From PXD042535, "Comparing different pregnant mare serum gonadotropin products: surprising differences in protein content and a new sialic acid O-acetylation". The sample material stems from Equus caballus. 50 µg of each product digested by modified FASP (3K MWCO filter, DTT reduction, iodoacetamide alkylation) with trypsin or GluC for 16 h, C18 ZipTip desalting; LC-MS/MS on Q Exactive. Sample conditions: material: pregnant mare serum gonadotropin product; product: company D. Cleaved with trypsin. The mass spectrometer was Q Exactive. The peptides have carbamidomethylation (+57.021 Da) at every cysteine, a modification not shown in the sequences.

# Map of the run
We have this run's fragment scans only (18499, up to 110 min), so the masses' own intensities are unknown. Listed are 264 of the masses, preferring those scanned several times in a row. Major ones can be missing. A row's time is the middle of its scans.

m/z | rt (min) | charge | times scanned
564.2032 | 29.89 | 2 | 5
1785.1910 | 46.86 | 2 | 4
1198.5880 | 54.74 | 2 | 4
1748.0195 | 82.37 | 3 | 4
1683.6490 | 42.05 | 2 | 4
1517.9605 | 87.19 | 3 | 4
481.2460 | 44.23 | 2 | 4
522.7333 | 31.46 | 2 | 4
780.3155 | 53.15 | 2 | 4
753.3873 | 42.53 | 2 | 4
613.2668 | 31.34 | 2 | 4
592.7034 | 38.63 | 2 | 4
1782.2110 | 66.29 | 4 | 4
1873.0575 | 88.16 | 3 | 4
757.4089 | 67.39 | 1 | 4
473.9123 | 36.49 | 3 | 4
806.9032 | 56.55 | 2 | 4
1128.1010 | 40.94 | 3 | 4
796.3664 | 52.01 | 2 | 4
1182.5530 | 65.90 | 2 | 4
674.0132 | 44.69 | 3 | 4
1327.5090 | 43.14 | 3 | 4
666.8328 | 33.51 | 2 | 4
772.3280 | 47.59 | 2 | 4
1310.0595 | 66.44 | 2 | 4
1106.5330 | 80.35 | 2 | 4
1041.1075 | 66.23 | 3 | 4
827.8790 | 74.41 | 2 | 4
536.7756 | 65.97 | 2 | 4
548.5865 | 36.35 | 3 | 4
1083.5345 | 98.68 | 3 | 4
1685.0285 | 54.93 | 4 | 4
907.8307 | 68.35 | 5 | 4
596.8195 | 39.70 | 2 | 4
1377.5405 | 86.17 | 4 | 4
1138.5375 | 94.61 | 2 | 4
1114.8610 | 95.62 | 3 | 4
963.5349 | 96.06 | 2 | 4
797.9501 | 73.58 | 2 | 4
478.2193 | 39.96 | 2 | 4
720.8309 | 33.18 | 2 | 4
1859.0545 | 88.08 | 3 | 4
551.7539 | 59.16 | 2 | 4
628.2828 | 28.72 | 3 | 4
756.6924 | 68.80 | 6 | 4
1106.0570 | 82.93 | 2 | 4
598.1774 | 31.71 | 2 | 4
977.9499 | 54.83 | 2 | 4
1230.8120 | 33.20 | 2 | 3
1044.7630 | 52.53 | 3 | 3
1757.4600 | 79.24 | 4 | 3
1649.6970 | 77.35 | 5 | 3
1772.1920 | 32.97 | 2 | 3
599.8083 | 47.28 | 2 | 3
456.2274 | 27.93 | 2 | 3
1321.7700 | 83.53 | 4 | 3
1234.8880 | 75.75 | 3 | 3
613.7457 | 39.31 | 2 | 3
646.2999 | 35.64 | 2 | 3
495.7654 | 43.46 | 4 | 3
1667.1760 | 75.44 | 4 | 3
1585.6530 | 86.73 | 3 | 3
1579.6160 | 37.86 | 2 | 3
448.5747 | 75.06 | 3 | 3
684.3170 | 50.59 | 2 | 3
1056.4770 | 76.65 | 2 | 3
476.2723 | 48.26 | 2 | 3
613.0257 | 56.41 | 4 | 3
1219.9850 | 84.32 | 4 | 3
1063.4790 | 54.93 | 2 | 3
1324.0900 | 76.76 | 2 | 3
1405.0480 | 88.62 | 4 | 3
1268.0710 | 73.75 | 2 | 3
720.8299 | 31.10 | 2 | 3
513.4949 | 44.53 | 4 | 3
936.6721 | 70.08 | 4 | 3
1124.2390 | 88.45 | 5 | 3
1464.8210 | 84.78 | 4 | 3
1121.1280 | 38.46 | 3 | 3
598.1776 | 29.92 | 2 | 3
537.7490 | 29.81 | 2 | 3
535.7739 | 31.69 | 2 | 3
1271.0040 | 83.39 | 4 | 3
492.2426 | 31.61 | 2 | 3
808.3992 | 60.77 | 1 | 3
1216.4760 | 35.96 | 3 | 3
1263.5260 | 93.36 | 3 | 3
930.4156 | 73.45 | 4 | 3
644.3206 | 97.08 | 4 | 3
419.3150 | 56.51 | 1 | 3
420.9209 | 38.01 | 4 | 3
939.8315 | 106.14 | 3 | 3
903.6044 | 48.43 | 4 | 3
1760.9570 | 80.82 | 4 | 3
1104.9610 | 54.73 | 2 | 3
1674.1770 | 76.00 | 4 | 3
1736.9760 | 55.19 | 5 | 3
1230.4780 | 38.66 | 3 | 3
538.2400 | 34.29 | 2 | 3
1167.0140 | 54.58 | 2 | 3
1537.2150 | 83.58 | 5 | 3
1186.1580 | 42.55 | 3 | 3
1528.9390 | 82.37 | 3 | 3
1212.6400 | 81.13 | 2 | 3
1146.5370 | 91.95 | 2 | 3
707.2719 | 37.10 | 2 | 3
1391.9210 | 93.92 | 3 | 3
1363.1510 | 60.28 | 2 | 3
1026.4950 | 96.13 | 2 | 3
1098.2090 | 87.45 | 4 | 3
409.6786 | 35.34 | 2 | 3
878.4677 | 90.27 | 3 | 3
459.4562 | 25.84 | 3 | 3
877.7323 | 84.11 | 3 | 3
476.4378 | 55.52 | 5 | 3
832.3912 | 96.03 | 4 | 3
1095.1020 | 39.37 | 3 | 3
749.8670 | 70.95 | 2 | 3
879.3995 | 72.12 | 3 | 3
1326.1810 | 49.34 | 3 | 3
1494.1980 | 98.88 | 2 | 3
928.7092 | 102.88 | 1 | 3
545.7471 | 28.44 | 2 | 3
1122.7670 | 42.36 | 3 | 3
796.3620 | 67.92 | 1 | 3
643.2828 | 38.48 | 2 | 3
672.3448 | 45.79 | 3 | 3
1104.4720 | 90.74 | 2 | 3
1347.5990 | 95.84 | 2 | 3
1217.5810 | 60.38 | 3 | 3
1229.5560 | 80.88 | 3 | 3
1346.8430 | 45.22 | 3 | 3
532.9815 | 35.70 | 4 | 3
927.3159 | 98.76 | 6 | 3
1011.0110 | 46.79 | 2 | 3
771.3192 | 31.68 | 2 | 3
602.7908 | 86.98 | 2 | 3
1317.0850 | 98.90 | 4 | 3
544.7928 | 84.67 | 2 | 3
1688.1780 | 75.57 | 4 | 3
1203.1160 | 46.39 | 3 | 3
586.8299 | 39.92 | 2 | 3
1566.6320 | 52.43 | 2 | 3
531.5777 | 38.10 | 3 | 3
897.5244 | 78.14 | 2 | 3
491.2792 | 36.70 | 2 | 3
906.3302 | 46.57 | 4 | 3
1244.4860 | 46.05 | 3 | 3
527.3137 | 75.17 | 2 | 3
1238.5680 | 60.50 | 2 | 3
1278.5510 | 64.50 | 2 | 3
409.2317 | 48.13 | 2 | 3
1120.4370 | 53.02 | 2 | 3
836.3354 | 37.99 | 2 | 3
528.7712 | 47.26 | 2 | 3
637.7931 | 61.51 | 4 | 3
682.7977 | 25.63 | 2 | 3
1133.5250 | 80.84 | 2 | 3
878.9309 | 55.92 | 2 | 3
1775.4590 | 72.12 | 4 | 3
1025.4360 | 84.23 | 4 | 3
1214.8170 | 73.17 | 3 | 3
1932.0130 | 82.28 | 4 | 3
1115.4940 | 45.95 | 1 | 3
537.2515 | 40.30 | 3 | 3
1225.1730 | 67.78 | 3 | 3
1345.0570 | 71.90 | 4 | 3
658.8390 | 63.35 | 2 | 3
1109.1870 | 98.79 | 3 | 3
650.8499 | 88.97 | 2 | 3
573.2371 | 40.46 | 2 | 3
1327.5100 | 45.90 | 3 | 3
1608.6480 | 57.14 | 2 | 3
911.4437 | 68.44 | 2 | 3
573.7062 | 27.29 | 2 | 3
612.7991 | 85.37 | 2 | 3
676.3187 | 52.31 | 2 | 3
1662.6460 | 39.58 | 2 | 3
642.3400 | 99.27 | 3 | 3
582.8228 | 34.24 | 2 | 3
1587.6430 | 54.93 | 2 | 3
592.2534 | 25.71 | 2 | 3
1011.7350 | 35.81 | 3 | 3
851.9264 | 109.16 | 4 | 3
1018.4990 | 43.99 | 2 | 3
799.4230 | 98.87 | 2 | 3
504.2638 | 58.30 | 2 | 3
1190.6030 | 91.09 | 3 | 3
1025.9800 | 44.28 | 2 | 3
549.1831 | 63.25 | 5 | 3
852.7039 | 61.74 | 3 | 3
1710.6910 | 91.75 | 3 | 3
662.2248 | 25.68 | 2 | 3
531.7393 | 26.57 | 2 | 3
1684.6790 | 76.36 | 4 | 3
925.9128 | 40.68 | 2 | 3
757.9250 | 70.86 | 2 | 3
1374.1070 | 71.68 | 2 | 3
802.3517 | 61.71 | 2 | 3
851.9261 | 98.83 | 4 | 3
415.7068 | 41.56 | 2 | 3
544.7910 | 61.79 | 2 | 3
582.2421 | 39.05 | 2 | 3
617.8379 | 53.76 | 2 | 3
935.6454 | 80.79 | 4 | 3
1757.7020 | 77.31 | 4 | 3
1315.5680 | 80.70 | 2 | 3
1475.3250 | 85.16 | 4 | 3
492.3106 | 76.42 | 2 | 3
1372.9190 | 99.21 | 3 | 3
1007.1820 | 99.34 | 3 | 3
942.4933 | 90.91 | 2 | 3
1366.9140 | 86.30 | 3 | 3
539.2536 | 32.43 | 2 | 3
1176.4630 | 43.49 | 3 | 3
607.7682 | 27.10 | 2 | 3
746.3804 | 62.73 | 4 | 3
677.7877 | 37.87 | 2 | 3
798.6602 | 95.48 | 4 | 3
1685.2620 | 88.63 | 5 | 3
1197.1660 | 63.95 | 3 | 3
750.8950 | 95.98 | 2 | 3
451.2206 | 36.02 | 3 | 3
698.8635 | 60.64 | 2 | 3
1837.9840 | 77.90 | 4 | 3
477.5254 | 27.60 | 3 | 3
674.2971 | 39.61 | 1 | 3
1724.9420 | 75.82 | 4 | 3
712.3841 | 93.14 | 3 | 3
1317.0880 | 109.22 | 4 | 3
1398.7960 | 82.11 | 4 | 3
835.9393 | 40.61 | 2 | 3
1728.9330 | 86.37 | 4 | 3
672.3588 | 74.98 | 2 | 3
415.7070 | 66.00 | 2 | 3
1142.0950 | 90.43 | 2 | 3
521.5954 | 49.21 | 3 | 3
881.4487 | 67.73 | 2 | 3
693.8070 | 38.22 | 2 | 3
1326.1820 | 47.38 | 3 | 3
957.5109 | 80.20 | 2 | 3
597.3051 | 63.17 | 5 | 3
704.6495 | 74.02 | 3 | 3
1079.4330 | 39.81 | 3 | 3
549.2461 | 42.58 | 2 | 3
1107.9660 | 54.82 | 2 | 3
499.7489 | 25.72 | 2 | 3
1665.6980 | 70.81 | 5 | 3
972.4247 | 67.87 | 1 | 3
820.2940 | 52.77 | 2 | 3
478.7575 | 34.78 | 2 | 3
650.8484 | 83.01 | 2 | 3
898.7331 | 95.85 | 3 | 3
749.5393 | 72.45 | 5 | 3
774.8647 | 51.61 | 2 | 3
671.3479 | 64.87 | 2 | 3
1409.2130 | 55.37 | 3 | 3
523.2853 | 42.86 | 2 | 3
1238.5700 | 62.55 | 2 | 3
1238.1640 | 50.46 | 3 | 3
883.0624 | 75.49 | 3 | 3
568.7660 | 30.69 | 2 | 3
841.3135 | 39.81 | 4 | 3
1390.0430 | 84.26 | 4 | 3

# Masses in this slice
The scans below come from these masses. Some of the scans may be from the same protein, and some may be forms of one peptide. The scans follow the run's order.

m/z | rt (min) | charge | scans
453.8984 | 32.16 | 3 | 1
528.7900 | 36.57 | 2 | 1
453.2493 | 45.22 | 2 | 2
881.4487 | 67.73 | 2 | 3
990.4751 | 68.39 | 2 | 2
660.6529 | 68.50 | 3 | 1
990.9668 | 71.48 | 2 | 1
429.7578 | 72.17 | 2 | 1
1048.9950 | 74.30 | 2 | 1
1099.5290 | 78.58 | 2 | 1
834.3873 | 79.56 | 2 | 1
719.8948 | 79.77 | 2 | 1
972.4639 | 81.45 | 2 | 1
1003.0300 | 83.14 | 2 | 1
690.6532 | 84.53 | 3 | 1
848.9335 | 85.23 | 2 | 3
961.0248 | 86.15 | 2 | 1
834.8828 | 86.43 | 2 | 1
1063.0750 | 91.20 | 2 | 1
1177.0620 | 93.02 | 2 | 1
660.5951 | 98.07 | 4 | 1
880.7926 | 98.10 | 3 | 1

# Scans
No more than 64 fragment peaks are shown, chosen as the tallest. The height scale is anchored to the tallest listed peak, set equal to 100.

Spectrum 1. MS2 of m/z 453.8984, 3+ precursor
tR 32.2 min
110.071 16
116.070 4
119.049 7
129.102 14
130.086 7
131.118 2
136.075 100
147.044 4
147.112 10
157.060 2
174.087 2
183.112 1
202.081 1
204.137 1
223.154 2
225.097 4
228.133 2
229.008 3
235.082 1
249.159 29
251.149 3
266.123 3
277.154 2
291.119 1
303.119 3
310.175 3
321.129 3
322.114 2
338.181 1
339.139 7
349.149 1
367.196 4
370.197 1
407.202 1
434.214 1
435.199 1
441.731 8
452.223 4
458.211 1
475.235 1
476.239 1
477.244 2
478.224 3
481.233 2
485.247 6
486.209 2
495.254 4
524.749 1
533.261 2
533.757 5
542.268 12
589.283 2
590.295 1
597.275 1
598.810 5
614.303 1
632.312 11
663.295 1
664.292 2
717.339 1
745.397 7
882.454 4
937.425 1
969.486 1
Shortlist:
- HSNHLQYVSFK (prob. 0.75)
- HSNLHQYVSFK (prob. 0.10)
These differ by one swap of neighbours.
Source protein: F-box/LRR-repeat protein 21 (FBXL3, F7BWX5), if the peptide is right
Matched peaks (top candidate):
immonium H: 110.07
y1-H2O: 129.10
y1-NH3: 130.09
immonium Y: 136.08
y1: 147.11
internal SN-CO: 174.09
internal SN: 202.08
internal HL-CO: 223.15
b2: 225.10
internal HL: 251.15
y2-NH3: 277.15
b3-H2O: 321.13
b3-NH3: 322.11
b3: 339.14
internal SNHL: 452.22
internal QYVS: 478.22
b8-H2O++: 481.23
b9-H2O++: 524.75
b9++: 533.76
internal HLQY: 542.27
b5: 589.28
b6: 717.34

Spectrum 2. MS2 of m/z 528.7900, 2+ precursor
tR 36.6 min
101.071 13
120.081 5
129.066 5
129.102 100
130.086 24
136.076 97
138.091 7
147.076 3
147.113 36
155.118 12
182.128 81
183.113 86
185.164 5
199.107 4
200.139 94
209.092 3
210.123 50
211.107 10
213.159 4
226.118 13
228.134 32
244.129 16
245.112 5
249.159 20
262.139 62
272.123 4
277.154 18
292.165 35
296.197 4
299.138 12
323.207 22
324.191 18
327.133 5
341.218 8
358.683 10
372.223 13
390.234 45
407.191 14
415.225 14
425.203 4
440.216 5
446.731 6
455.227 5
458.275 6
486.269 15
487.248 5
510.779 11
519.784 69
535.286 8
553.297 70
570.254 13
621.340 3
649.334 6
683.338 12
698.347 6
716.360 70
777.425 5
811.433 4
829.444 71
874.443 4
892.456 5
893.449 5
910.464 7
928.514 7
Shortlist:
- QVLYYKDK (prob. 0.99)
Source protein: Beta-2-glycoprotein 1 (APOH, F6Z041)
Matched peaks:
a1: 101.07
y1-H2O: 129.10
y1-NH3: 130.09
immonium Y: 136.08
y1: 147.11
internal VL-CO: 185.16
a2: 200.14
b2-H2O: 210.12
b2-NH3: 211.11
internal VL: 213.16
b2: 228.13
y2-H2O: 244.13
y2-NH3: 245.11
y2: 262.14
y4++: 277.15
internal YK: 292.17
internal YY-CO: 299.14
b3-H2O: 323.21
b3-NH3: 324.19
internal YY: 327.13
b3: 341.22
y5++: 358.68
y3-H2O: 372.22
y3: 390.23
internal YKD: 407.19
y6++: 415.23
internal LYY: 440.22
b7-H2O++: 446.73
internal YYK: 455.23
b4-H2O: 486.27
parent-H2O++: 519.78
y4-H2O: 535.29
y4: 553.30
internal YYKD: 570.25
b5-H2O: 649.33
y5-H2O: 698.35
y5: 716.36
b6-H2O: 777.43
y6-H2O: 811.43
y6: 829.44
b7-H2O: 892.46
b7: 910.46
y7: 928.51

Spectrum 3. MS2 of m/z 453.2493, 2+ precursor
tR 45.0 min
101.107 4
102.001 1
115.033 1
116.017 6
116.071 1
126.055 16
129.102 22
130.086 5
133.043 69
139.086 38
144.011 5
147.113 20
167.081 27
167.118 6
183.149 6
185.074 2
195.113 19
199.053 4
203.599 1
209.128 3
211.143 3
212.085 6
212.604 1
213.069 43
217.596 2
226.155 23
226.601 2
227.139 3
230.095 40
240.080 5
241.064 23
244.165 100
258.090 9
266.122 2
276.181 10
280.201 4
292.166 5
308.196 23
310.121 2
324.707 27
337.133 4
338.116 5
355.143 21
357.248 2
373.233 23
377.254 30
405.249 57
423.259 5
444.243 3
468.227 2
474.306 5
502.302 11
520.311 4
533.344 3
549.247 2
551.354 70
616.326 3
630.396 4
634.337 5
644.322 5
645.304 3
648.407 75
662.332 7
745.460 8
Shortlist:
- CPPPPIPK (prob. 0.99)
Source protein: Beta-2-glycoprotein 1 (APOH, F6Z041)
Matched peaks:
immonium K: 101.11
y1-H2O: 129.10
y1-NH3: 130.09
a1: 133.04
y1: 147.11
internal PP-CO: 167.12
internal PI-CO: 183.15
internal PP: 195.11
internal PI: 211.14
y2-H2O: 226.16
y2-NH3: 227.14
a2: 230.10
b2-H2O: 240.08
y2: 244.17
b2: 258.09
y5++: 276.18
internal PPP: 292.17
internal PPI: 308.20
y6++: 324.71
b3-H2O: 337.13
b3: 355.14
y3: 357.25
y7++: 373.23
internal PPPI: 405.25
parent-H2O++: 444.24
internal PPPPI: 502.30
b5: 549.25
y5: 551.35
a6: 634.34
b6-H2O: 644.32
y6: 648.41
b6: 662.33
y7: 745.46

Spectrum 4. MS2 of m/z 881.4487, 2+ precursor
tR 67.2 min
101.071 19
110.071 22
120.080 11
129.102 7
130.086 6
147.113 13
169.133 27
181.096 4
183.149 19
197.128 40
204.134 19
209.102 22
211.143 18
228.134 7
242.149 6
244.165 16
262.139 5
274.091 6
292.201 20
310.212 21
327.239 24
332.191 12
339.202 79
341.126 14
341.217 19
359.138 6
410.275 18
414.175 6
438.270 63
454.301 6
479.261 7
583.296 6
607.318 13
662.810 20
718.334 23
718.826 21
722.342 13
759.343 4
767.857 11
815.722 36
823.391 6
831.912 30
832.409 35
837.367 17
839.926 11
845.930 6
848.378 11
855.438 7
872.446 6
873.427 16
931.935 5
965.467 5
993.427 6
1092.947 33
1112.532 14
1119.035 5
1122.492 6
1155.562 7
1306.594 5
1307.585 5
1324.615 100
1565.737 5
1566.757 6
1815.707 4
Shortlist:
- VPLQPDFKDDQFQGK (prob. 0.99)
Source protein: Lipocalin 2 (LCN2, A0A9L0SLH9)
Matched peaks:
immonium Q: 101.07
immonium F: 120.08
y1-H2O: 129.10
y1-NH3: 130.09
y1: 147.11
a2: 169.13
internal PL-CO: 183.15
b2: 197.13
y2: 204.13
internal PL: 211.14
internal LQ: 242.15
b3-H2O: 292.20
b3: 310.21
y3: 332.19
internal PLQ: 339.20
a4: 410.28
b4: 438.27
y4: 479.26
y5: 607.32
y11++: 662.81
y12-NH3++: 718.33
y6: 722.34
y14-NH3++: 823.39
y14++: 831.91
y14++ iso1: 832.41
y7: 837.37
parent-H2O++: 872.45
y8: 965.47
y9: 1112.53
b10: 1155.56
y11-H2O: 1306.59
y11-NH3: 1307.59
y11: 1324.62

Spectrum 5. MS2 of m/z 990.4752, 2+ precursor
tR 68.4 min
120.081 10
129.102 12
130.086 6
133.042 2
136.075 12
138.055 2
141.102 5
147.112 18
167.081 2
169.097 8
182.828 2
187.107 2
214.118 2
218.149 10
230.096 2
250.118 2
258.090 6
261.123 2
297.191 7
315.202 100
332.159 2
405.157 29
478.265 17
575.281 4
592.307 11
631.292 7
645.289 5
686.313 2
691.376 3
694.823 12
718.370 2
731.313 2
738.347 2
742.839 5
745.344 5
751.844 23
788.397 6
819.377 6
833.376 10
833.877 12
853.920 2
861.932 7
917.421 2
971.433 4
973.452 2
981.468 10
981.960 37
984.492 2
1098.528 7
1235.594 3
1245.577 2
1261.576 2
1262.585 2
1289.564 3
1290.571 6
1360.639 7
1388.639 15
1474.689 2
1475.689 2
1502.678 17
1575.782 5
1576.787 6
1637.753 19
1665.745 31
Shortlist:
- CPFPSRPENGFVNYPAK (prob. 0.99)
Source protein: Beta-2-glycoprotein 1 (APOH, F6Z041)
Matched peaks:
immonium F: 120.08
y1-H2O: 129.10
y1-NH3: 130.09
a1: 133.04
immonium Y: 136.08
internal PA-CO: 141.10
y1: 147.11
internal PA: 169.10
internal VN: 214.12
y2: 218.15
a2: 230.10
b2: 258.09
internal YP: 261.12
y3-H2O: 297.19
y3: 315.20
internal FPS: 332.16
b3: 405.16
y4: 478.27
y5-NH3: 575.28
y5: 592.31
b11++: 645.29
b12-NH3++: 686.31
y6: 691.38
b12++: 694.82
b13-H2O++: 742.84
b6: 745.34
b13++: 751.84
y14++: 788.40
b14++: 833.38
b14++ iso1: 833.88
y15++: 861.93
b16++: 917.42
b8: 971.43
parent-H2O++: 981.47
parent-NH3++: 981.96
y11: 1235.59
a11: 1261.58
a11 iso1: 1262.59
b11: 1289.56
a12: 1360.64
b12: 1388.64
a13: 1474.69
a13 iso1: 1475.69
b13: 1502.68
y14: 1575.78
y14 iso1: 1576.79
a14: 1637.75
b14: 1665.75

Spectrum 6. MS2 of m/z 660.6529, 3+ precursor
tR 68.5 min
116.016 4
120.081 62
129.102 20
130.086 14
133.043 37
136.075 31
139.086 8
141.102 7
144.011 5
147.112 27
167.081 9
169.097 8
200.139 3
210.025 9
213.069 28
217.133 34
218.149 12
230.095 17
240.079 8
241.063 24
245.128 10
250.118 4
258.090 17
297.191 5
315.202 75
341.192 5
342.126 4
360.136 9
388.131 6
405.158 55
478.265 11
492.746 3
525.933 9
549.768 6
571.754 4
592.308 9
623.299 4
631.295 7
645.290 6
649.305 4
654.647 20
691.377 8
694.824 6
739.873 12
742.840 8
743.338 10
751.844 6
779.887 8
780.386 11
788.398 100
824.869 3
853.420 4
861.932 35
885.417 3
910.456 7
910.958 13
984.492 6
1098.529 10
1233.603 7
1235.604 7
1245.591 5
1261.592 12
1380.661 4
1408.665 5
The same neutral mass as scan 5, at another charge and at about the same time. Recurring here: that scan's y2, y3, y4, y5, y6, y11, y14++ and y15++.
Shortlist:
- CPFPSRPENGFVNYPAK (prob. 0.99)
Source protein: Beta-2-glycoprotein 1 (APOH, F6Z041)
Matched peaks:
immonium F: 120.08
y1-H2O: 129.10
y1-NH3: 130.09
a1: 133.04
immonium Y: 136.08
internal PA-CO: 141.10
y1: 147.11
internal PA: 169.10
y2-H2O: 200.14
internal PF-CO: 217.13
y2: 218.15
a2: 230.10
b2-H2O: 240.08
internal PF: 245.13
b2: 258.09
y3-H2O: 297.19
y3: 315.20
internal PSR: 341.19
b3: 405.16
y4: 478.27
y14+++: 525.93
b10++: 571.75
y5: 592.31
b11++: 645.29
parent-H2O+++: 654.65
y6: 691.38
b12++: 694.82
y13++: 739.87
b13-H2O++: 742.84
b13-NH3++: 743.34
b13++: 751.84
y14-NH3++: 779.89
y14-NH3++ iso1: 780.39
y14++: 788.40
b14-NH3++: 824.87
y15-NH3++: 853.42
y15++: 861.93
y16++: 910.46
y16++ iso1: 910.96
y11: 1235.60

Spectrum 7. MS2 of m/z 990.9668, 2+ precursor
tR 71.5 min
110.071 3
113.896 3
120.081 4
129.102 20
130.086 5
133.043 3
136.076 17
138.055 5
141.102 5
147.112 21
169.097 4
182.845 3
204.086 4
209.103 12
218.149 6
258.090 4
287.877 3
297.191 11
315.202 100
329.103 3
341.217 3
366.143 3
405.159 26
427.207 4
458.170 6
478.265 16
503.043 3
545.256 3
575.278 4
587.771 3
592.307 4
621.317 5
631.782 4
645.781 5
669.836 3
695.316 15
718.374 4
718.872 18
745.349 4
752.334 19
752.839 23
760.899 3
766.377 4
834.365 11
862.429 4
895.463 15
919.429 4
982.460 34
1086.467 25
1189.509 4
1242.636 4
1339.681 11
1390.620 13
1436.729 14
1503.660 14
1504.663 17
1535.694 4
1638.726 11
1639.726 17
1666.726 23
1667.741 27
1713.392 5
Compared with scan 6, this peptide measures about 0.98 Da heavier. The peaks in common include that scan's b2, b3, y1, y2, y3, y4 and y5. Moved by the same mass, divided by the ion's charge: scan 6's b11++ to 645.78, b12++ to 695.32, b13++ to 752.33, y15++ to 862.43.
Shortlist:
- CPFPSRPEN[Deamidated]GFVNYPAK (prob. 0.98)
Source protein: Beta-2-glycoprotein 1 (APOH, F6Z041)
Matched peaks:
immonium F: 120.08
y1-H2O: 129.10
y1-NH3: 130.09
a1: 133.04
immonium Y: 136.08
internal PA-CO: 141.10
y1: 147.11
internal PA: 169.10
y2: 218.15
b2: 258.09
y3-H2O: 297.19
y3: 315.20
b3: 405.16
y4: 478.27
y5-NH3: 575.28
y5: 592.31
b11++: 645.78
b12++: 695.32
b6: 745.35
b13++: 752.33
b13++ iso1: 752.84
y15++: 862.43
y8: 895.46
parent-NH3++: 982.46
b9: 1086.47
b13: 1503.66
b13 iso1: 1504.66
a14: 1638.73
a14 iso1: 1639.73
b14: 1666.73
b14 iso1: 1667.74

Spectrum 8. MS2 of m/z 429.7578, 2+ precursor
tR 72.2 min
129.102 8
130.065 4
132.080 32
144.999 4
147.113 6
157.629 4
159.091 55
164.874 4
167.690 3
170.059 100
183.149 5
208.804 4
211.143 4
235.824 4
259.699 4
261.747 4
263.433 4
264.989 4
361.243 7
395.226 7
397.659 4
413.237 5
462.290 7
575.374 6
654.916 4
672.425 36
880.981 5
Shortlist:
- WPITTLK (prob. 0.99)
Source protein: Beta-2-glycoprotein 1 (APOH, F6Z041)
Matched peaks:
y1-H2O: 129.10
y1: 147.11
immonium W: 159.09
y3: 361.24
internal PITT: 413.24
y4: 462.29
y5: 575.37
y6: 672.43

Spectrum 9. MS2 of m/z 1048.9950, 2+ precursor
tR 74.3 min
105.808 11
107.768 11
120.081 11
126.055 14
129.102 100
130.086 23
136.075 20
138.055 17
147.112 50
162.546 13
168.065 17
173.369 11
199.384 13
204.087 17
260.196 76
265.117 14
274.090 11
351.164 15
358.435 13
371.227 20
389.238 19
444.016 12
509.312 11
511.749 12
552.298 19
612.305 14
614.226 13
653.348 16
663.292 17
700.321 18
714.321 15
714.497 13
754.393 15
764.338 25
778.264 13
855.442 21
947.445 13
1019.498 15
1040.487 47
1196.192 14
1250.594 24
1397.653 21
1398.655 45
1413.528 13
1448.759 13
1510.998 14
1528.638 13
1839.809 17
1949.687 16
Shortlist:
- KEEQGQFTMYTTTYELK (prob. 0.99)
Source protein: Lipocalin 2 (LCN2, A0A9L0SLH9)
Matched peaks:
immonium F: 120.08
y1-H2O: 129.10
y1-NH3: 130.09
immonium Y: 136.08
y1: 147.11
y2: 260.20
internal YT: 265.12
y3-H2O: 371.23
y3: 389.24
y4: 552.30
y5: 653.35
b11-H2O++: 663.29
b6: 700.32
y6: 754.39
b13-H2O++: 764.34
y7: 855.44
parent-NH3++: 1040.49
y10: 1250.59
y11: 1397.65

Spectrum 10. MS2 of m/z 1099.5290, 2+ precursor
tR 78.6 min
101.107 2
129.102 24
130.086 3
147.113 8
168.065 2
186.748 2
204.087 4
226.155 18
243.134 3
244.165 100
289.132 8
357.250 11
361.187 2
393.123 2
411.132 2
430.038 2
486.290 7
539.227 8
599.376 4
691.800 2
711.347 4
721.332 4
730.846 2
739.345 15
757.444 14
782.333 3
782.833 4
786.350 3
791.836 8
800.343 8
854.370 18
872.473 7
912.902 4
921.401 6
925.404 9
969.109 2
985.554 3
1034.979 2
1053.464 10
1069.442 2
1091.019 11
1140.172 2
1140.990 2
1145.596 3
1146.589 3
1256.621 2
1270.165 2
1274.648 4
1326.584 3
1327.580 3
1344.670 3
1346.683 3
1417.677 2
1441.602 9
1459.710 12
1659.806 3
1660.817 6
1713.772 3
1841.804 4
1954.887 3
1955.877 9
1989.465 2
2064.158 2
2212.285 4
Shortlist:
- KCSYTVDAQCIDGTIEIPK (prob. 0.99)
Source protein: Beta-2-glycoprotein 1 (APOH, F6Z041)
Matched peaks:
a1: 101.11
y1-H2O: 129.10
y1-NH3: 130.09
y1: 147.11
y2-H2O: 226.16
internal IE: 243.13
y2: 244.17
b2: 289.13
y3: 357.25
internal CSY-H2O: 393.12
internal CSY: 411.13
y4: 486.29
b4: 539.23
y5: 599.38
a6: 711.35
b6-H2O: 721.33
b6: 739.35
y7: 757.44
b14-NH3++: 791.84
b14++: 800.34
b7: 854.37
y8: 872.47
b16++: 921.40
b8: 925.40
y9: 985.55
b9: 1053.46
parent-NH3++: 1091.02
y10: 1145.60
y11-NH3: 1256.62
b11: 1326.58
b11 iso1: 1327.58
y12: 1344.67
b12: 1441.60
y13: 1459.71
y15: 1659.81
b16: 1841.80
b17: 1954.89

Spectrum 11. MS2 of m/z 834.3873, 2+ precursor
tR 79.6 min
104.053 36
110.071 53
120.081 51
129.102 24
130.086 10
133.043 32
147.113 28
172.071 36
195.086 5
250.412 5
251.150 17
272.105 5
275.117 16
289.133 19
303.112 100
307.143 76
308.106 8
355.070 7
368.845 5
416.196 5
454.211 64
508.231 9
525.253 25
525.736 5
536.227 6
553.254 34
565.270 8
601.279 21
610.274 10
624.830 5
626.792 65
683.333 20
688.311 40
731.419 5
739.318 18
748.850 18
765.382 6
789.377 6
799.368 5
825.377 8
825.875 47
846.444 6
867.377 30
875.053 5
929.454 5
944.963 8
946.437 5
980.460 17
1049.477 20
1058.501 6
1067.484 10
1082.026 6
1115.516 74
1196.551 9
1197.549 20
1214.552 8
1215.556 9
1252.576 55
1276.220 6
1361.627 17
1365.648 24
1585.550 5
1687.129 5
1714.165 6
Shortlist:
- NGMLHGEQISFFCK (prob. 0.99)
Source protein: Beta-2-glycoprotein 1 (APOH, F6Z041)
Matched peaks:
immonium M: 104.05
immonium H: 110.07
immonium F: 120.08
y1-H2O: 129.10
y1-NH3: 130.09
immonium C(cam): 133.04
y1: 147.11
b2: 172.07
internal HG: 195.09
internal LH: 251.15
a3: 275.12
y2-H2O: 289.13
b3: 303.11
y2: 307.14
internal FC: 308.11
b4: 416.20
y3: 454.21
b10-NH3++: 525.74
b5-NH3: 536.23
b5: 553.25
y4: 601.28
b6: 610.27
y10++: 626.79
y11++: 683.33
y5: 688.31
b7: 739.32
y12++: 748.85
parent-H2O++: 825.38
parent-NH3++: 825.88
b8: 867.38
y7: 929.45
b9: 980.46
b10-H2O: 1049.48
y8: 1058.50
b10: 1067.48
y9: 1115.52
b11-H2O: 1196.55
b11: 1214.55
b11 iso1: 1215.56
y10: 1252.58
b12: 1361.63
y11: 1365.65

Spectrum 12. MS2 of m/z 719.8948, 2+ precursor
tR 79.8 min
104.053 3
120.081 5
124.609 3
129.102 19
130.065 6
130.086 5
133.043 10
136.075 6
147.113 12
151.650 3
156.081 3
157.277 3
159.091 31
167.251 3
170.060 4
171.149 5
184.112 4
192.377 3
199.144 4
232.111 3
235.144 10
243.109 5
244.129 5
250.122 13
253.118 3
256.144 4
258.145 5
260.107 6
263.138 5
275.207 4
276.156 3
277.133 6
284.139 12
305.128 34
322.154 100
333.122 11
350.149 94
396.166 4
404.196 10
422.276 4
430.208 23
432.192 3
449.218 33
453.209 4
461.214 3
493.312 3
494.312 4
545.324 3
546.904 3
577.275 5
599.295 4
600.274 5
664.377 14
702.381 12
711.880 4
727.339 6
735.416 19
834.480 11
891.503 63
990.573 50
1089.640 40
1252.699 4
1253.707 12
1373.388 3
Shortlist:
- WYVVGVAGNAFKK (prob. 0.99)
Source protein: Lipocalin 2 (LCN2, A0A9L0SLH9)
Matched peaks:
immonium F: 120.08
y1-H2O: 129.10
y1-NH3: 130.09
immonium Y: 136.08
y1: 147.11
immonium W: 159.09
internal VV-CO: 171.15
internal VV: 199.14
internal YV-CO: 235.14
internal AGN: 243.11
internal YV: 263.14
y2: 275.21
a2: 322.15
b2: 350.15
y3: 422.28
b3: 449.22
y4: 493.31
y11++: 545.32
y6: 664.38
y7: 735.42
y8: 834.48
y9: 891.50
y10: 990.57
y11: 1089.64
y12: 1252.70

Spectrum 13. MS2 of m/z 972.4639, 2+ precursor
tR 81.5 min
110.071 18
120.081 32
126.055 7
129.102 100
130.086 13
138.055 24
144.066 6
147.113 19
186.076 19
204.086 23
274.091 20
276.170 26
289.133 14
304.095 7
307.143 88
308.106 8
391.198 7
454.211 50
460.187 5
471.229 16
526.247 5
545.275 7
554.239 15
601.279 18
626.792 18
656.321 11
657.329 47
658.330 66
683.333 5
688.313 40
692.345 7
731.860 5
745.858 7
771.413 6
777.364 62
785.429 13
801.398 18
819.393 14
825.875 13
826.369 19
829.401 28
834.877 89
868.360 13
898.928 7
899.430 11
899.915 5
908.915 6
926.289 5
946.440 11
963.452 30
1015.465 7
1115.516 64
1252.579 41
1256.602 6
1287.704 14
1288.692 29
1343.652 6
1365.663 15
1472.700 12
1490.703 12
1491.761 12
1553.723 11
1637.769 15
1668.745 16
Compared with scan 11, this peptide measures about 276.15 Da heavier. Recurring here: that scan's y3, y4, y5, y9, y10, y10++, y11 and y11++. Moved by the same mass: that scan's b4 to 692.35 (b6 here), b5 to 829.40 (b7 here), b7 to 1015.47 (b9 here), b9 to 1256.60 (b11 here), b11 to 1490.70 (b13 here).
Shortlist:
- FKN[Deamidated]GMLHGEQISFFCK (prob. 0.99)
Source protein: Beta-2-glycoprotein 1 (APOH, F6Z041)
Matched peaks:
immonium H: 110.07
immonium F: 120.08
y1-H2O: 129.10
y1-NH3: 130.09
y1: 147.11
b2: 276.17
y2-H2O: 289.13
internal N[Deamidated]GM: 304.10
y2: 307.14
internal FC: 308.11
b3: 391.20
y3: 454.21
y4: 601.28
y10++: 626.79
y11++: 683.33
y5: 688.31
b6: 692.35
b13++: 745.86
y13++: 777.36
y6: 801.40
b14++: 819.39
y14-H2O++: 825.88
y14-NH3++: 826.37
b7: 829.40
y14++: 834.88
y15++: 898.93
y15++ iso1: 899.43
parent-H2O++: 963.45
b9: 1015.47
y9: 1115.52
y10: 1252.58
b11: 1256.60
y11: 1365.66
b13-H2O: 1472.70
b13: 1490.70
y13: 1553.72
b14: 1637.77
y14: 1668.75

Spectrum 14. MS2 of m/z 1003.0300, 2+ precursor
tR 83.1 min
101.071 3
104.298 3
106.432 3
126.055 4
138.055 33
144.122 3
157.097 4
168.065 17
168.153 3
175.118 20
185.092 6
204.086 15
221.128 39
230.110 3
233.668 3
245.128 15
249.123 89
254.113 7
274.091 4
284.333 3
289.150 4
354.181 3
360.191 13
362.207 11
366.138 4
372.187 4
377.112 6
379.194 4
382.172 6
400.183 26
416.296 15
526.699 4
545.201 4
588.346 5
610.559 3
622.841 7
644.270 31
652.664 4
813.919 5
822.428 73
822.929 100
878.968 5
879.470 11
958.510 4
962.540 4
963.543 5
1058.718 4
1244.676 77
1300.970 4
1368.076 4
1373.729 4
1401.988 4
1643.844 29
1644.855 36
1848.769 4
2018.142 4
Shortlist:
- TFIPSSQPGQFNLGDIKR (prob. 0.90)
Source protein: Lipocalin 2 (LCN2, A0A9L0SLH9)
Matched peaks:
immonium Q: 101.07
internal PS-CO: 157.10
y1: 175.12
internal PS: 185.09
a2: 221.13
b2: 249.12
b3: 362.21
internal PSSQ: 400.18
y3: 416.30
y5: 588.35
y11++: 622.84
y15-NH3++: 813.92
y15++: 822.43
y15++ iso1: 822.93
y16++: 878.97
y8: 962.54
y11: 1244.68
y15: 1643.84
y15 iso1: 1644.86

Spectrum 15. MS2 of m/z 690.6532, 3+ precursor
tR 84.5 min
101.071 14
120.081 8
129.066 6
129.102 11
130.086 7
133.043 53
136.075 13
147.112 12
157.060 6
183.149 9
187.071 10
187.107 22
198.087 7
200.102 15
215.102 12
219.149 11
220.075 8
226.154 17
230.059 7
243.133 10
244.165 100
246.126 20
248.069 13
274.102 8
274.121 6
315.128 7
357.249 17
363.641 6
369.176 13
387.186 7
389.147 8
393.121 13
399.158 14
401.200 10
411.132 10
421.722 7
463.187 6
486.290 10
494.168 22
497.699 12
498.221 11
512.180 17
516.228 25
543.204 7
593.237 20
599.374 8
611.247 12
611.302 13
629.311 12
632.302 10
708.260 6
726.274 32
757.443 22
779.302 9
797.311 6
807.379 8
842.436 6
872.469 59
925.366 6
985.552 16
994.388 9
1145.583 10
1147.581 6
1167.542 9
Relative to scan 10, the neutral mass is about 128.11 Da lighter. Recurring here: that scan's y2, y3, y4, y5, y7, y8, y9 and y10. Shifted by that mass: scan 10's b4 to 411.13 (b3 here), b6 to 611.25 (b5 here), b7 to 726.27 (b6 here), b8 to 797.31 (b7 here), b9 to 925.37 (b8 here).
Shortlist:
- CSYTVDAQCIDGTIEIPK (prob. 0.99)
Source protein: Beta-2-glycoprotein 1 (APOH, F6Z041)
Matched peaks:
immonium Q: 101.07
y1-H2O: 129.10
y1-NH3: 130.09
a1: 133.04
immonium Y: 136.08
y1: 147.11
internal DA: 187.07
internal VD-CO: 187.11
internal AQ: 200.10
internal VD: 215.10
a2: 220.08
y2-H2O: 226.15
b2-H2O: 230.06
internal IE: 243.13
y2: 244.17
internal CI-CO: 246.13
b2: 248.07
internal DGT: 274.10
internal CI: 274.12
internal DAQ: 315.13
y3: 357.25
internal TVDA: 387.19
internal CID: 389.15
b3-H2O: 393.12
internal GTIE: 401.20
b3: 411.13
y4: 486.29
b4-H2O: 494.17
b4: 512.18
b5-H2O: 593.24
y5: 599.37
b5: 611.25
b6-H2O: 708.26
b6: 726.27
y7: 757.44
b7-H2O: 779.30
b7: 797.31
y8: 872.47
b8: 925.37
y9: 985.55
y10: 1145.58

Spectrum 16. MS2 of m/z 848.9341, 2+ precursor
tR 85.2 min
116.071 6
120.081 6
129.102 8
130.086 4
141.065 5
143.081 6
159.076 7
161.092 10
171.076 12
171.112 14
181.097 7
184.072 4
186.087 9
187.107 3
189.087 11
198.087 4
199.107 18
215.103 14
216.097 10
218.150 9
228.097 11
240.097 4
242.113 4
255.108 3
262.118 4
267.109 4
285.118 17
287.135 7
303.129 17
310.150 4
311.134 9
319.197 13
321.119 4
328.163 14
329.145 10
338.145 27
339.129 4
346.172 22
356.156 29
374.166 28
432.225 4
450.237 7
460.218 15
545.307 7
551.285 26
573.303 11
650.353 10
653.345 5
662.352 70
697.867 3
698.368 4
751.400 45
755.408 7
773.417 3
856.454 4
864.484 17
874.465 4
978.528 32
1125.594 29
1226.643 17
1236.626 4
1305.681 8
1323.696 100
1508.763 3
Shortlist:
- STGGAPTFNITVTMTAK (prob. 0.99)
Source protein: Profilin (PFN1, F6UJ33)
Matched peaks:
immonium F: 120.08
y1-H2O: 129.10
y1-NH3: 130.09
internal TG-H2O: 141.07
internal TG: 159.08
a2: 161.09
b2-H2O: 171.08
internal PT-CO: 171.11
internal PT-H2O: 181.10
internal GGA: 186.09
b2: 189.09
internal TGG-H2O: 198.09
internal PT: 199.11
internal TGG: 216.10
y2: 218.15
b3-H2O: 228.10
internal FN: 262.12
b4-H2O: 285.12
internal TGGA: 287.14
b4: 303.13
y3: 319.20
a5: 346.17
b5-H2O: 356.16
b5: 374.17
y4-H2O: 432.23
y4: 450.24
internal PTFN: 460.22
y5: 551.29
internal PTFNI: 573.30
y6: 650.35
y12-H2O++: 653.35
y12++: 662.35
y13++: 697.87
y13++ iso1: 698.37
y7: 751.40
y8: 864.48
y9: 978.53
y10: 1125.59
y11: 1226.64
y12-H2O: 1305.68
y12: 1323.70
y15: 1508.76

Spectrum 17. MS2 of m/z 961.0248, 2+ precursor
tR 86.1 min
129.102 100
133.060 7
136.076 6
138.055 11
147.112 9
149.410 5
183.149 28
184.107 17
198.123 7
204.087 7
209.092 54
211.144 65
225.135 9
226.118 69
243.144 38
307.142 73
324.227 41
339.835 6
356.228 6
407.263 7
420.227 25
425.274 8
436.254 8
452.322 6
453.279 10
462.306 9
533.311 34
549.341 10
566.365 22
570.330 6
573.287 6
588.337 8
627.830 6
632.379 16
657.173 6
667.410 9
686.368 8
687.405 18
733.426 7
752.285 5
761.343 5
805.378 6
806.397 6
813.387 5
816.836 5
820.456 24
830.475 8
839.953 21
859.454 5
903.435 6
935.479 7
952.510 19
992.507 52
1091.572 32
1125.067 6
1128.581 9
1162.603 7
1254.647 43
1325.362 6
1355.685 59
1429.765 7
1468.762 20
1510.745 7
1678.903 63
Shortlist:
- NKPLITYVGDSTVLICK (prob. 0.99)
Source protein: Embigin (EMB, A0A9L0RVN9)
Matched peaks:
y1-H2O: 129.10
immonium Y: 136.08
y1: 147.11
internal PL-CO: 183.15
internal PL: 211.14
b2-H2O: 225.14
b2-NH3: 226.12
b2: 243.14
y2: 307.14
internal PLI: 324.23
y3: 420.23
internal PLIT: 425.27
b4-NH3: 436.25
internal KPLI: 452.32
b4: 453.28
y4: 533.31
b5-NH3: 549.34
b5: 566.37
internal PLITY: 588.34
y5: 632.38
b6: 667.41
internal PLITYV: 687.41
y6: 733.43
y7: 820.46
b7: 830.48
y15++: 839.95
y8: 935.48
parent-NH3++: 952.51
y9: 992.51
y10: 1091.57
y11: 1254.65
y12: 1355.69
y13: 1468.76
y15: 1678.90

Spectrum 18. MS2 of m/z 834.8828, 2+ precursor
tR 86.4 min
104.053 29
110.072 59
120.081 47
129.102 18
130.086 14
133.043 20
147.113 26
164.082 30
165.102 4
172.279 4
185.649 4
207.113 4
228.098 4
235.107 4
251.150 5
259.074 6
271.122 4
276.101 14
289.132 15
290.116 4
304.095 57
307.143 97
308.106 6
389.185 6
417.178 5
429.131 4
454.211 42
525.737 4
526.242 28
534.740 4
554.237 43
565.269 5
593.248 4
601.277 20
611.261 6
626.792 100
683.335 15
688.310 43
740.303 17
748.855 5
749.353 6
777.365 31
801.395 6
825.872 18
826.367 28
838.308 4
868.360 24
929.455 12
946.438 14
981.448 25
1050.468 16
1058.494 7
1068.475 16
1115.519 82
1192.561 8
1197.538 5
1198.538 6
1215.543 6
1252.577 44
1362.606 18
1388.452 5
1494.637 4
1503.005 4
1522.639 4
Compared with scan 11, this peptide measures about 0.99 Da heavier. The peaks in common include that scan's y5, y7, y8, y9, y10, y10++, y11++ and y12++. Moved by the same mass: scan 11's b3 to 304.10, b4 to 417.18, b5 to 554.24, b6 to 611.26, b7 to 740.30.
Shortlist:
- N[Deamidated]GMLHGEQISFFCK (prob. 0.99)
Source protein: Beta-2-glycoprotein 1 (APOH, F6Z041)
Matched peaks:
immonium M: 104.05
immonium H: 110.07
immonium F: 120.08
y1-H2O: 129.10
y1-NH3: 130.09
immonium C(cam): 133.04
y1: 147.11
internal SF-CO: 207.11
internal SF: 235.11
internal LH: 251.15
a3: 276.10
y2-H2O: 289.13
y2-NH3: 290.12
b3: 304.10
y2: 307.14
internal FC: 308.11
a4: 389.19
b4: 417.18
y3: 454.21
b10-H2O++: 525.74
a5: 526.24
b10++: 534.74
b5: 554.24
b6-H2O: 593.25
y4: 601.28
b6: 611.26
y10++: 626.79
y11++: 683.34
y5: 688.31
b7: 740.30
y12++: 748.86
y12++ iso1: 749.35
y13++: 777.37
y6: 801.40
parent-H2O++: 825.87
parent-NH3++: 826.37
b8: 868.36
y7: 929.46
b9: 981.45
b10-H2O: 1050.47
y8: 1058.49
b10: 1068.48
y9: 1115.52
b11-H2O: 1197.54
b11-H2O iso1: 1198.54
b11: 1215.54
y10: 1252.58
b12: 1362.61
b13: 1522.64

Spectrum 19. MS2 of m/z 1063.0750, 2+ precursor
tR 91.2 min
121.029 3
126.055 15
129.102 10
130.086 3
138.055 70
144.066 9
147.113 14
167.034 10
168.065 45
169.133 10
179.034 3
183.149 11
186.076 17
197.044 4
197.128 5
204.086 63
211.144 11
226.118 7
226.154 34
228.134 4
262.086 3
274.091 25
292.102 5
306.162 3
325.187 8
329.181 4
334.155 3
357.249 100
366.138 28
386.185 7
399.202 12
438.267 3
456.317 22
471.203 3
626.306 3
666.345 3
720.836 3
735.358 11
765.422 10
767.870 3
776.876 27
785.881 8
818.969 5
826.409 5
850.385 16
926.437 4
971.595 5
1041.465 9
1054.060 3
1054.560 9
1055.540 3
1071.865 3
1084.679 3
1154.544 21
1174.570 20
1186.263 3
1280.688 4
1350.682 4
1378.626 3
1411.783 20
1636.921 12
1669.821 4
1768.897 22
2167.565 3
Shortlist:
- INTCPKPDDLPFATVVPLK (prob. 0.99)
Source protein: Beta-2-glycoprotein 1 (APOH, F6Z041)
Matched peaks:
y1-H2O: 129.10
y1-NH3: 130.09
y1: 147.11
b2: 228.13
b3: 329.18
y3: 357.25
internal CPK: 386.19
y4: 456.32
b4-H2O: 471.20
b11++: 626.31
internal PKPDDL: 666.35
b13++: 735.36
b14-H2O++: 776.88
b14++: 785.88
y15++: 818.97
b15-H2O++: 826.41
b8: 926.44
y9: 971.60
b9: 1041.47
parent-H2O++: 1054.06
parent-NH3++: 1054.56
y10: 1084.68
b10: 1154.54
y13: 1411.78
y15: 1636.92
b15: 1669.82
b16: 1768.90

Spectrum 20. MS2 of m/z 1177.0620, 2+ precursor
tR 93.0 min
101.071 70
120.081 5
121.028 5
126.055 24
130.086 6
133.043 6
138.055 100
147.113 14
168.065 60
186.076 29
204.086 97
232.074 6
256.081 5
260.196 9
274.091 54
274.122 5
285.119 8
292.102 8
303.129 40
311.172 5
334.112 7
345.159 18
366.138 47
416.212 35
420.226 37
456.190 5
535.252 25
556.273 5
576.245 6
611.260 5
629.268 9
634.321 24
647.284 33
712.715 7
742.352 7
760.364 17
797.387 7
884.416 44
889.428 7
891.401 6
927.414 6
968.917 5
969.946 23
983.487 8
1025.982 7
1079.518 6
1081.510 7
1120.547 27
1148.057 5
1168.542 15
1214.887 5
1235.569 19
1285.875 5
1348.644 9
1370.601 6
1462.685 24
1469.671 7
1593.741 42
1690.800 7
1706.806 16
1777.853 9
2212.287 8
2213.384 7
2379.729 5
Shortlist:
- SSQICAIMNLDHVSYVDCLK (prob. 0.90)
Source protein: Cyclic GMP-AMP phosphodiesterase SMPDL3A (SMPDL3A, A0A9L0S7H7)
Matched peaks:
immonium Q: 101.07
y1-NH3: 130.09
immonium C(cam): 133.04
y1: 147.11
internal CA: 232.07
y2: 260.20
internal IC: 274.12
b3-H2O: 285.12
b3: 303.13
internal ICA: 345.16
b4: 416.21
y3: 420.23
y4: 535.25
b5: 576.25
b6-H2O: 629.27
y5: 634.32
b6: 647.28
b7-H2O: 742.35
b7: 760.36
y6: 797.39
y7: 884.42
y15++: 889.43
b8: 891.40
y8: 983.49
y17++: 1025.98
y18-NH3++: 1081.51
y9: 1120.55
parent-NH3++: 1168.54
y10: 1235.57
y11: 1348.64
b12: 1370.60
y12: 1462.69
b13: 1469.67
y13: 1593.74
y14: 1706.81
y15: 1777.85

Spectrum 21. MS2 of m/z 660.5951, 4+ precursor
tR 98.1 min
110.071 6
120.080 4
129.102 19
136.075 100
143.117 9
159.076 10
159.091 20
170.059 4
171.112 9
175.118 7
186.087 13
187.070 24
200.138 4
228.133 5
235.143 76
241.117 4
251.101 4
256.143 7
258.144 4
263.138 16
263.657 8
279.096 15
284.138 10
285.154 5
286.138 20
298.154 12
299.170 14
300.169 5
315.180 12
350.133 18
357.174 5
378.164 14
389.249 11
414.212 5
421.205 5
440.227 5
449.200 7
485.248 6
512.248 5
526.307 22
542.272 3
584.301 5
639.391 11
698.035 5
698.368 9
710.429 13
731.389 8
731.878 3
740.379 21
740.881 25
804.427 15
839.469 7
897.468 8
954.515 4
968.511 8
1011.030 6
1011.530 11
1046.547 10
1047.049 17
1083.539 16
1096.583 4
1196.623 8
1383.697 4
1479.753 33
Shortlist:
- VYDAVANLWKPWLDEEAIHTLR (prob. 0.99)
Source protein: Cyclic GMP-AMP phosphodiesterase SMPDL3A (SMPDL3A, A0A9L0S7H7)
Matched peaks:
immonium H: 110.07
immonium Y: 136.08
internal AV-CO: 143.12
internal DA-CO: 159.08
immonium W: 159.09
internal AV: 171.11
y1: 175.12
internal AN: 186.09
internal DA: 187.07
internal NL-CO: 200.14
internal NL: 228.13
a2: 235.14
internal YD-CO: 251.10
internal PW-CO: 256.14
b2: 263.14
y4++: 263.66
internal YD: 279.10
internal PW: 284.14
internal VAN: 285.15
internal DAV: 286.14
internal ANL: 299.17
internal LW: 300.17
internal WK: 315.18
internal YDA: 350.13
internal DAVA: 357.17
b3: 378.16
y3: 389.25
internal NLW: 414.21
a4: 421.21
b4: 449.20
internal ANLW: 485.25
internal PWLD: 512.25
y4: 526.31
y9++: 542.27
y5: 639.39
y17+++: 698.04
y17+++ iso1: 698.37
y6: 710.43
y12++: 740.38
y12++ iso1: 740.88
y13++: 804.43
y7: 839.47
y14++: 897.47
y8: 968.51
y16++: 1011.03
y16++ iso1: 1011.53
y17++: 1046.55
y17++ iso1: 1047.05
y9: 1083.54
y10: 1196.62
y12: 1479.75

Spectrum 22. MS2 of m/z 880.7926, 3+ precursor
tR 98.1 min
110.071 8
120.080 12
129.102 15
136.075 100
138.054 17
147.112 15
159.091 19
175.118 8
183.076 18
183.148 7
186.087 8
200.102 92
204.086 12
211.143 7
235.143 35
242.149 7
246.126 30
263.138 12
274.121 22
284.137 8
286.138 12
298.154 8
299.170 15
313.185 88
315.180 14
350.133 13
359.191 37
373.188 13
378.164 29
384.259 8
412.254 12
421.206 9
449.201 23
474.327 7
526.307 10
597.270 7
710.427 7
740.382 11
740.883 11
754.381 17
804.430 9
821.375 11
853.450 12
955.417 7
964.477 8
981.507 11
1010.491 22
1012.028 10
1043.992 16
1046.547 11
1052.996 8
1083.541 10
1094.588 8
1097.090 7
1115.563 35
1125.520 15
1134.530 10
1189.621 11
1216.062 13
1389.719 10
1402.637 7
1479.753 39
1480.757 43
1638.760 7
Shortlist:
- VYDAVANLWKPWLDEEAIHTLR picked at isotope +1 (prob. 0.90)
Source protein: Cyclic GMP-AMP phosphodiesterase SMPDL3A (SMPDL3A, A0A9L0S7H7)
Matched peaks:
immonium H: 110.07
immonium Y: 136.08
immonium W: 159.09
y1: 175.12
a2: 235.14
internal AVA: 242.15
b2: 263.14
internal DAV: 286.14
internal ANL: 299.17
internal YDA: 350.13
b3: 378.16
a4: 421.21
b4: 449.20
y4: 526.31
y6: 710.43
y12++: 740.38
y12++ iso1: 740.88
y13++: 804.43
y17++: 1046.55
y9: 1083.54
y12: 1479.75
y12 iso1: 1480.76

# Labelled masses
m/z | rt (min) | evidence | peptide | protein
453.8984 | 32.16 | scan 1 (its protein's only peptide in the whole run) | HSNHLQYVSFK (uncertain) | FBXL3, if the peptide is right (rests on one peptide)
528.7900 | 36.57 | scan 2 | QVLYYKDK | APOH
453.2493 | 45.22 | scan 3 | CPPPPIPK | APOH
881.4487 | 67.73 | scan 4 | VPLQPDFKDDQFQGK | LCN2
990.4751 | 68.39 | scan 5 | CPFPSRPENGFVNYPAK | APOH
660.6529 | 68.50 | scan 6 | CPFPSRPENGFVNYPAK | APOH
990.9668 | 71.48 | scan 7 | CPFPSRPEN[Deamidated]GFVNYPAK | APOH
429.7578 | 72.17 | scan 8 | WPITTLK | APOH
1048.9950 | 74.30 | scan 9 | KEEQGQFTMYTTTYELK | LCN2
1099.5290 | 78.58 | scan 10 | KCSYTVDAQCIDGTIEIPK | APOH
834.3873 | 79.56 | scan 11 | NGMLHGEQISFFCK | APOH
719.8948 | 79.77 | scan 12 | WYVVGVAGNAFKK | LCN2
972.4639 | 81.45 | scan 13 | FKN[Deamidated]GMLHGEQISFFCK | APOH
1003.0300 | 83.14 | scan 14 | TFIPSSQPGQFNLGDIKR | LCN2
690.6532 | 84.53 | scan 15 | CSYTVDAQCIDGTIEIPK | APOH
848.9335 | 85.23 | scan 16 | STGGAPTFNITVTMTAK | PFN1
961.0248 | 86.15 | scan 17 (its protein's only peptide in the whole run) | NKPLITYVGDSTVLICK | EMB (rests on one peptide)
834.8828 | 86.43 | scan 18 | N[Deamidated]GMLHGEQISFFCK | APOH
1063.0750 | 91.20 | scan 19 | INTCPKPDDLPFATVVPLK | APOH
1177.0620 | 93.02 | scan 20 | SSQICAIMNLDHVSYVDCLK | SMPDL3A
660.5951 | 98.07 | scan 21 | VYDAVANLWKPWLDEEAIHTLR | SMPDL3A
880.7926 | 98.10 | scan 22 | VYDAVANLWKPWLDEEAIHTLR picked at isotope +1 | SMPDL3A

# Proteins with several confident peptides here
- Scans 2, 3, 5, 6, 7, 8, 10, 11, 13, 15, 18 and 19: 9 peptides of Beta-2-glycoprotein 1 (APOH, F6Z041). These scans cover residues 20-38, 72-78, 142-149, 205-229, 286-301 and 306-324 of its 345 residues.
- Scans 4, 9, 12 and 14: 4 peptides of Lipocalin 2 (LCN2, A0A9L0SLH9). These scans cover residues 144-187 and 210-227 of its 307 residues.
- Scans 20, 21 and 22: 2 peptides of Cyclic GMP-AMP phosphodiesterase SMPDL3A (SMPDL3A, A0A9L0S7H7). These scans cover residues 247-268 and 506-525 of its 533 residues.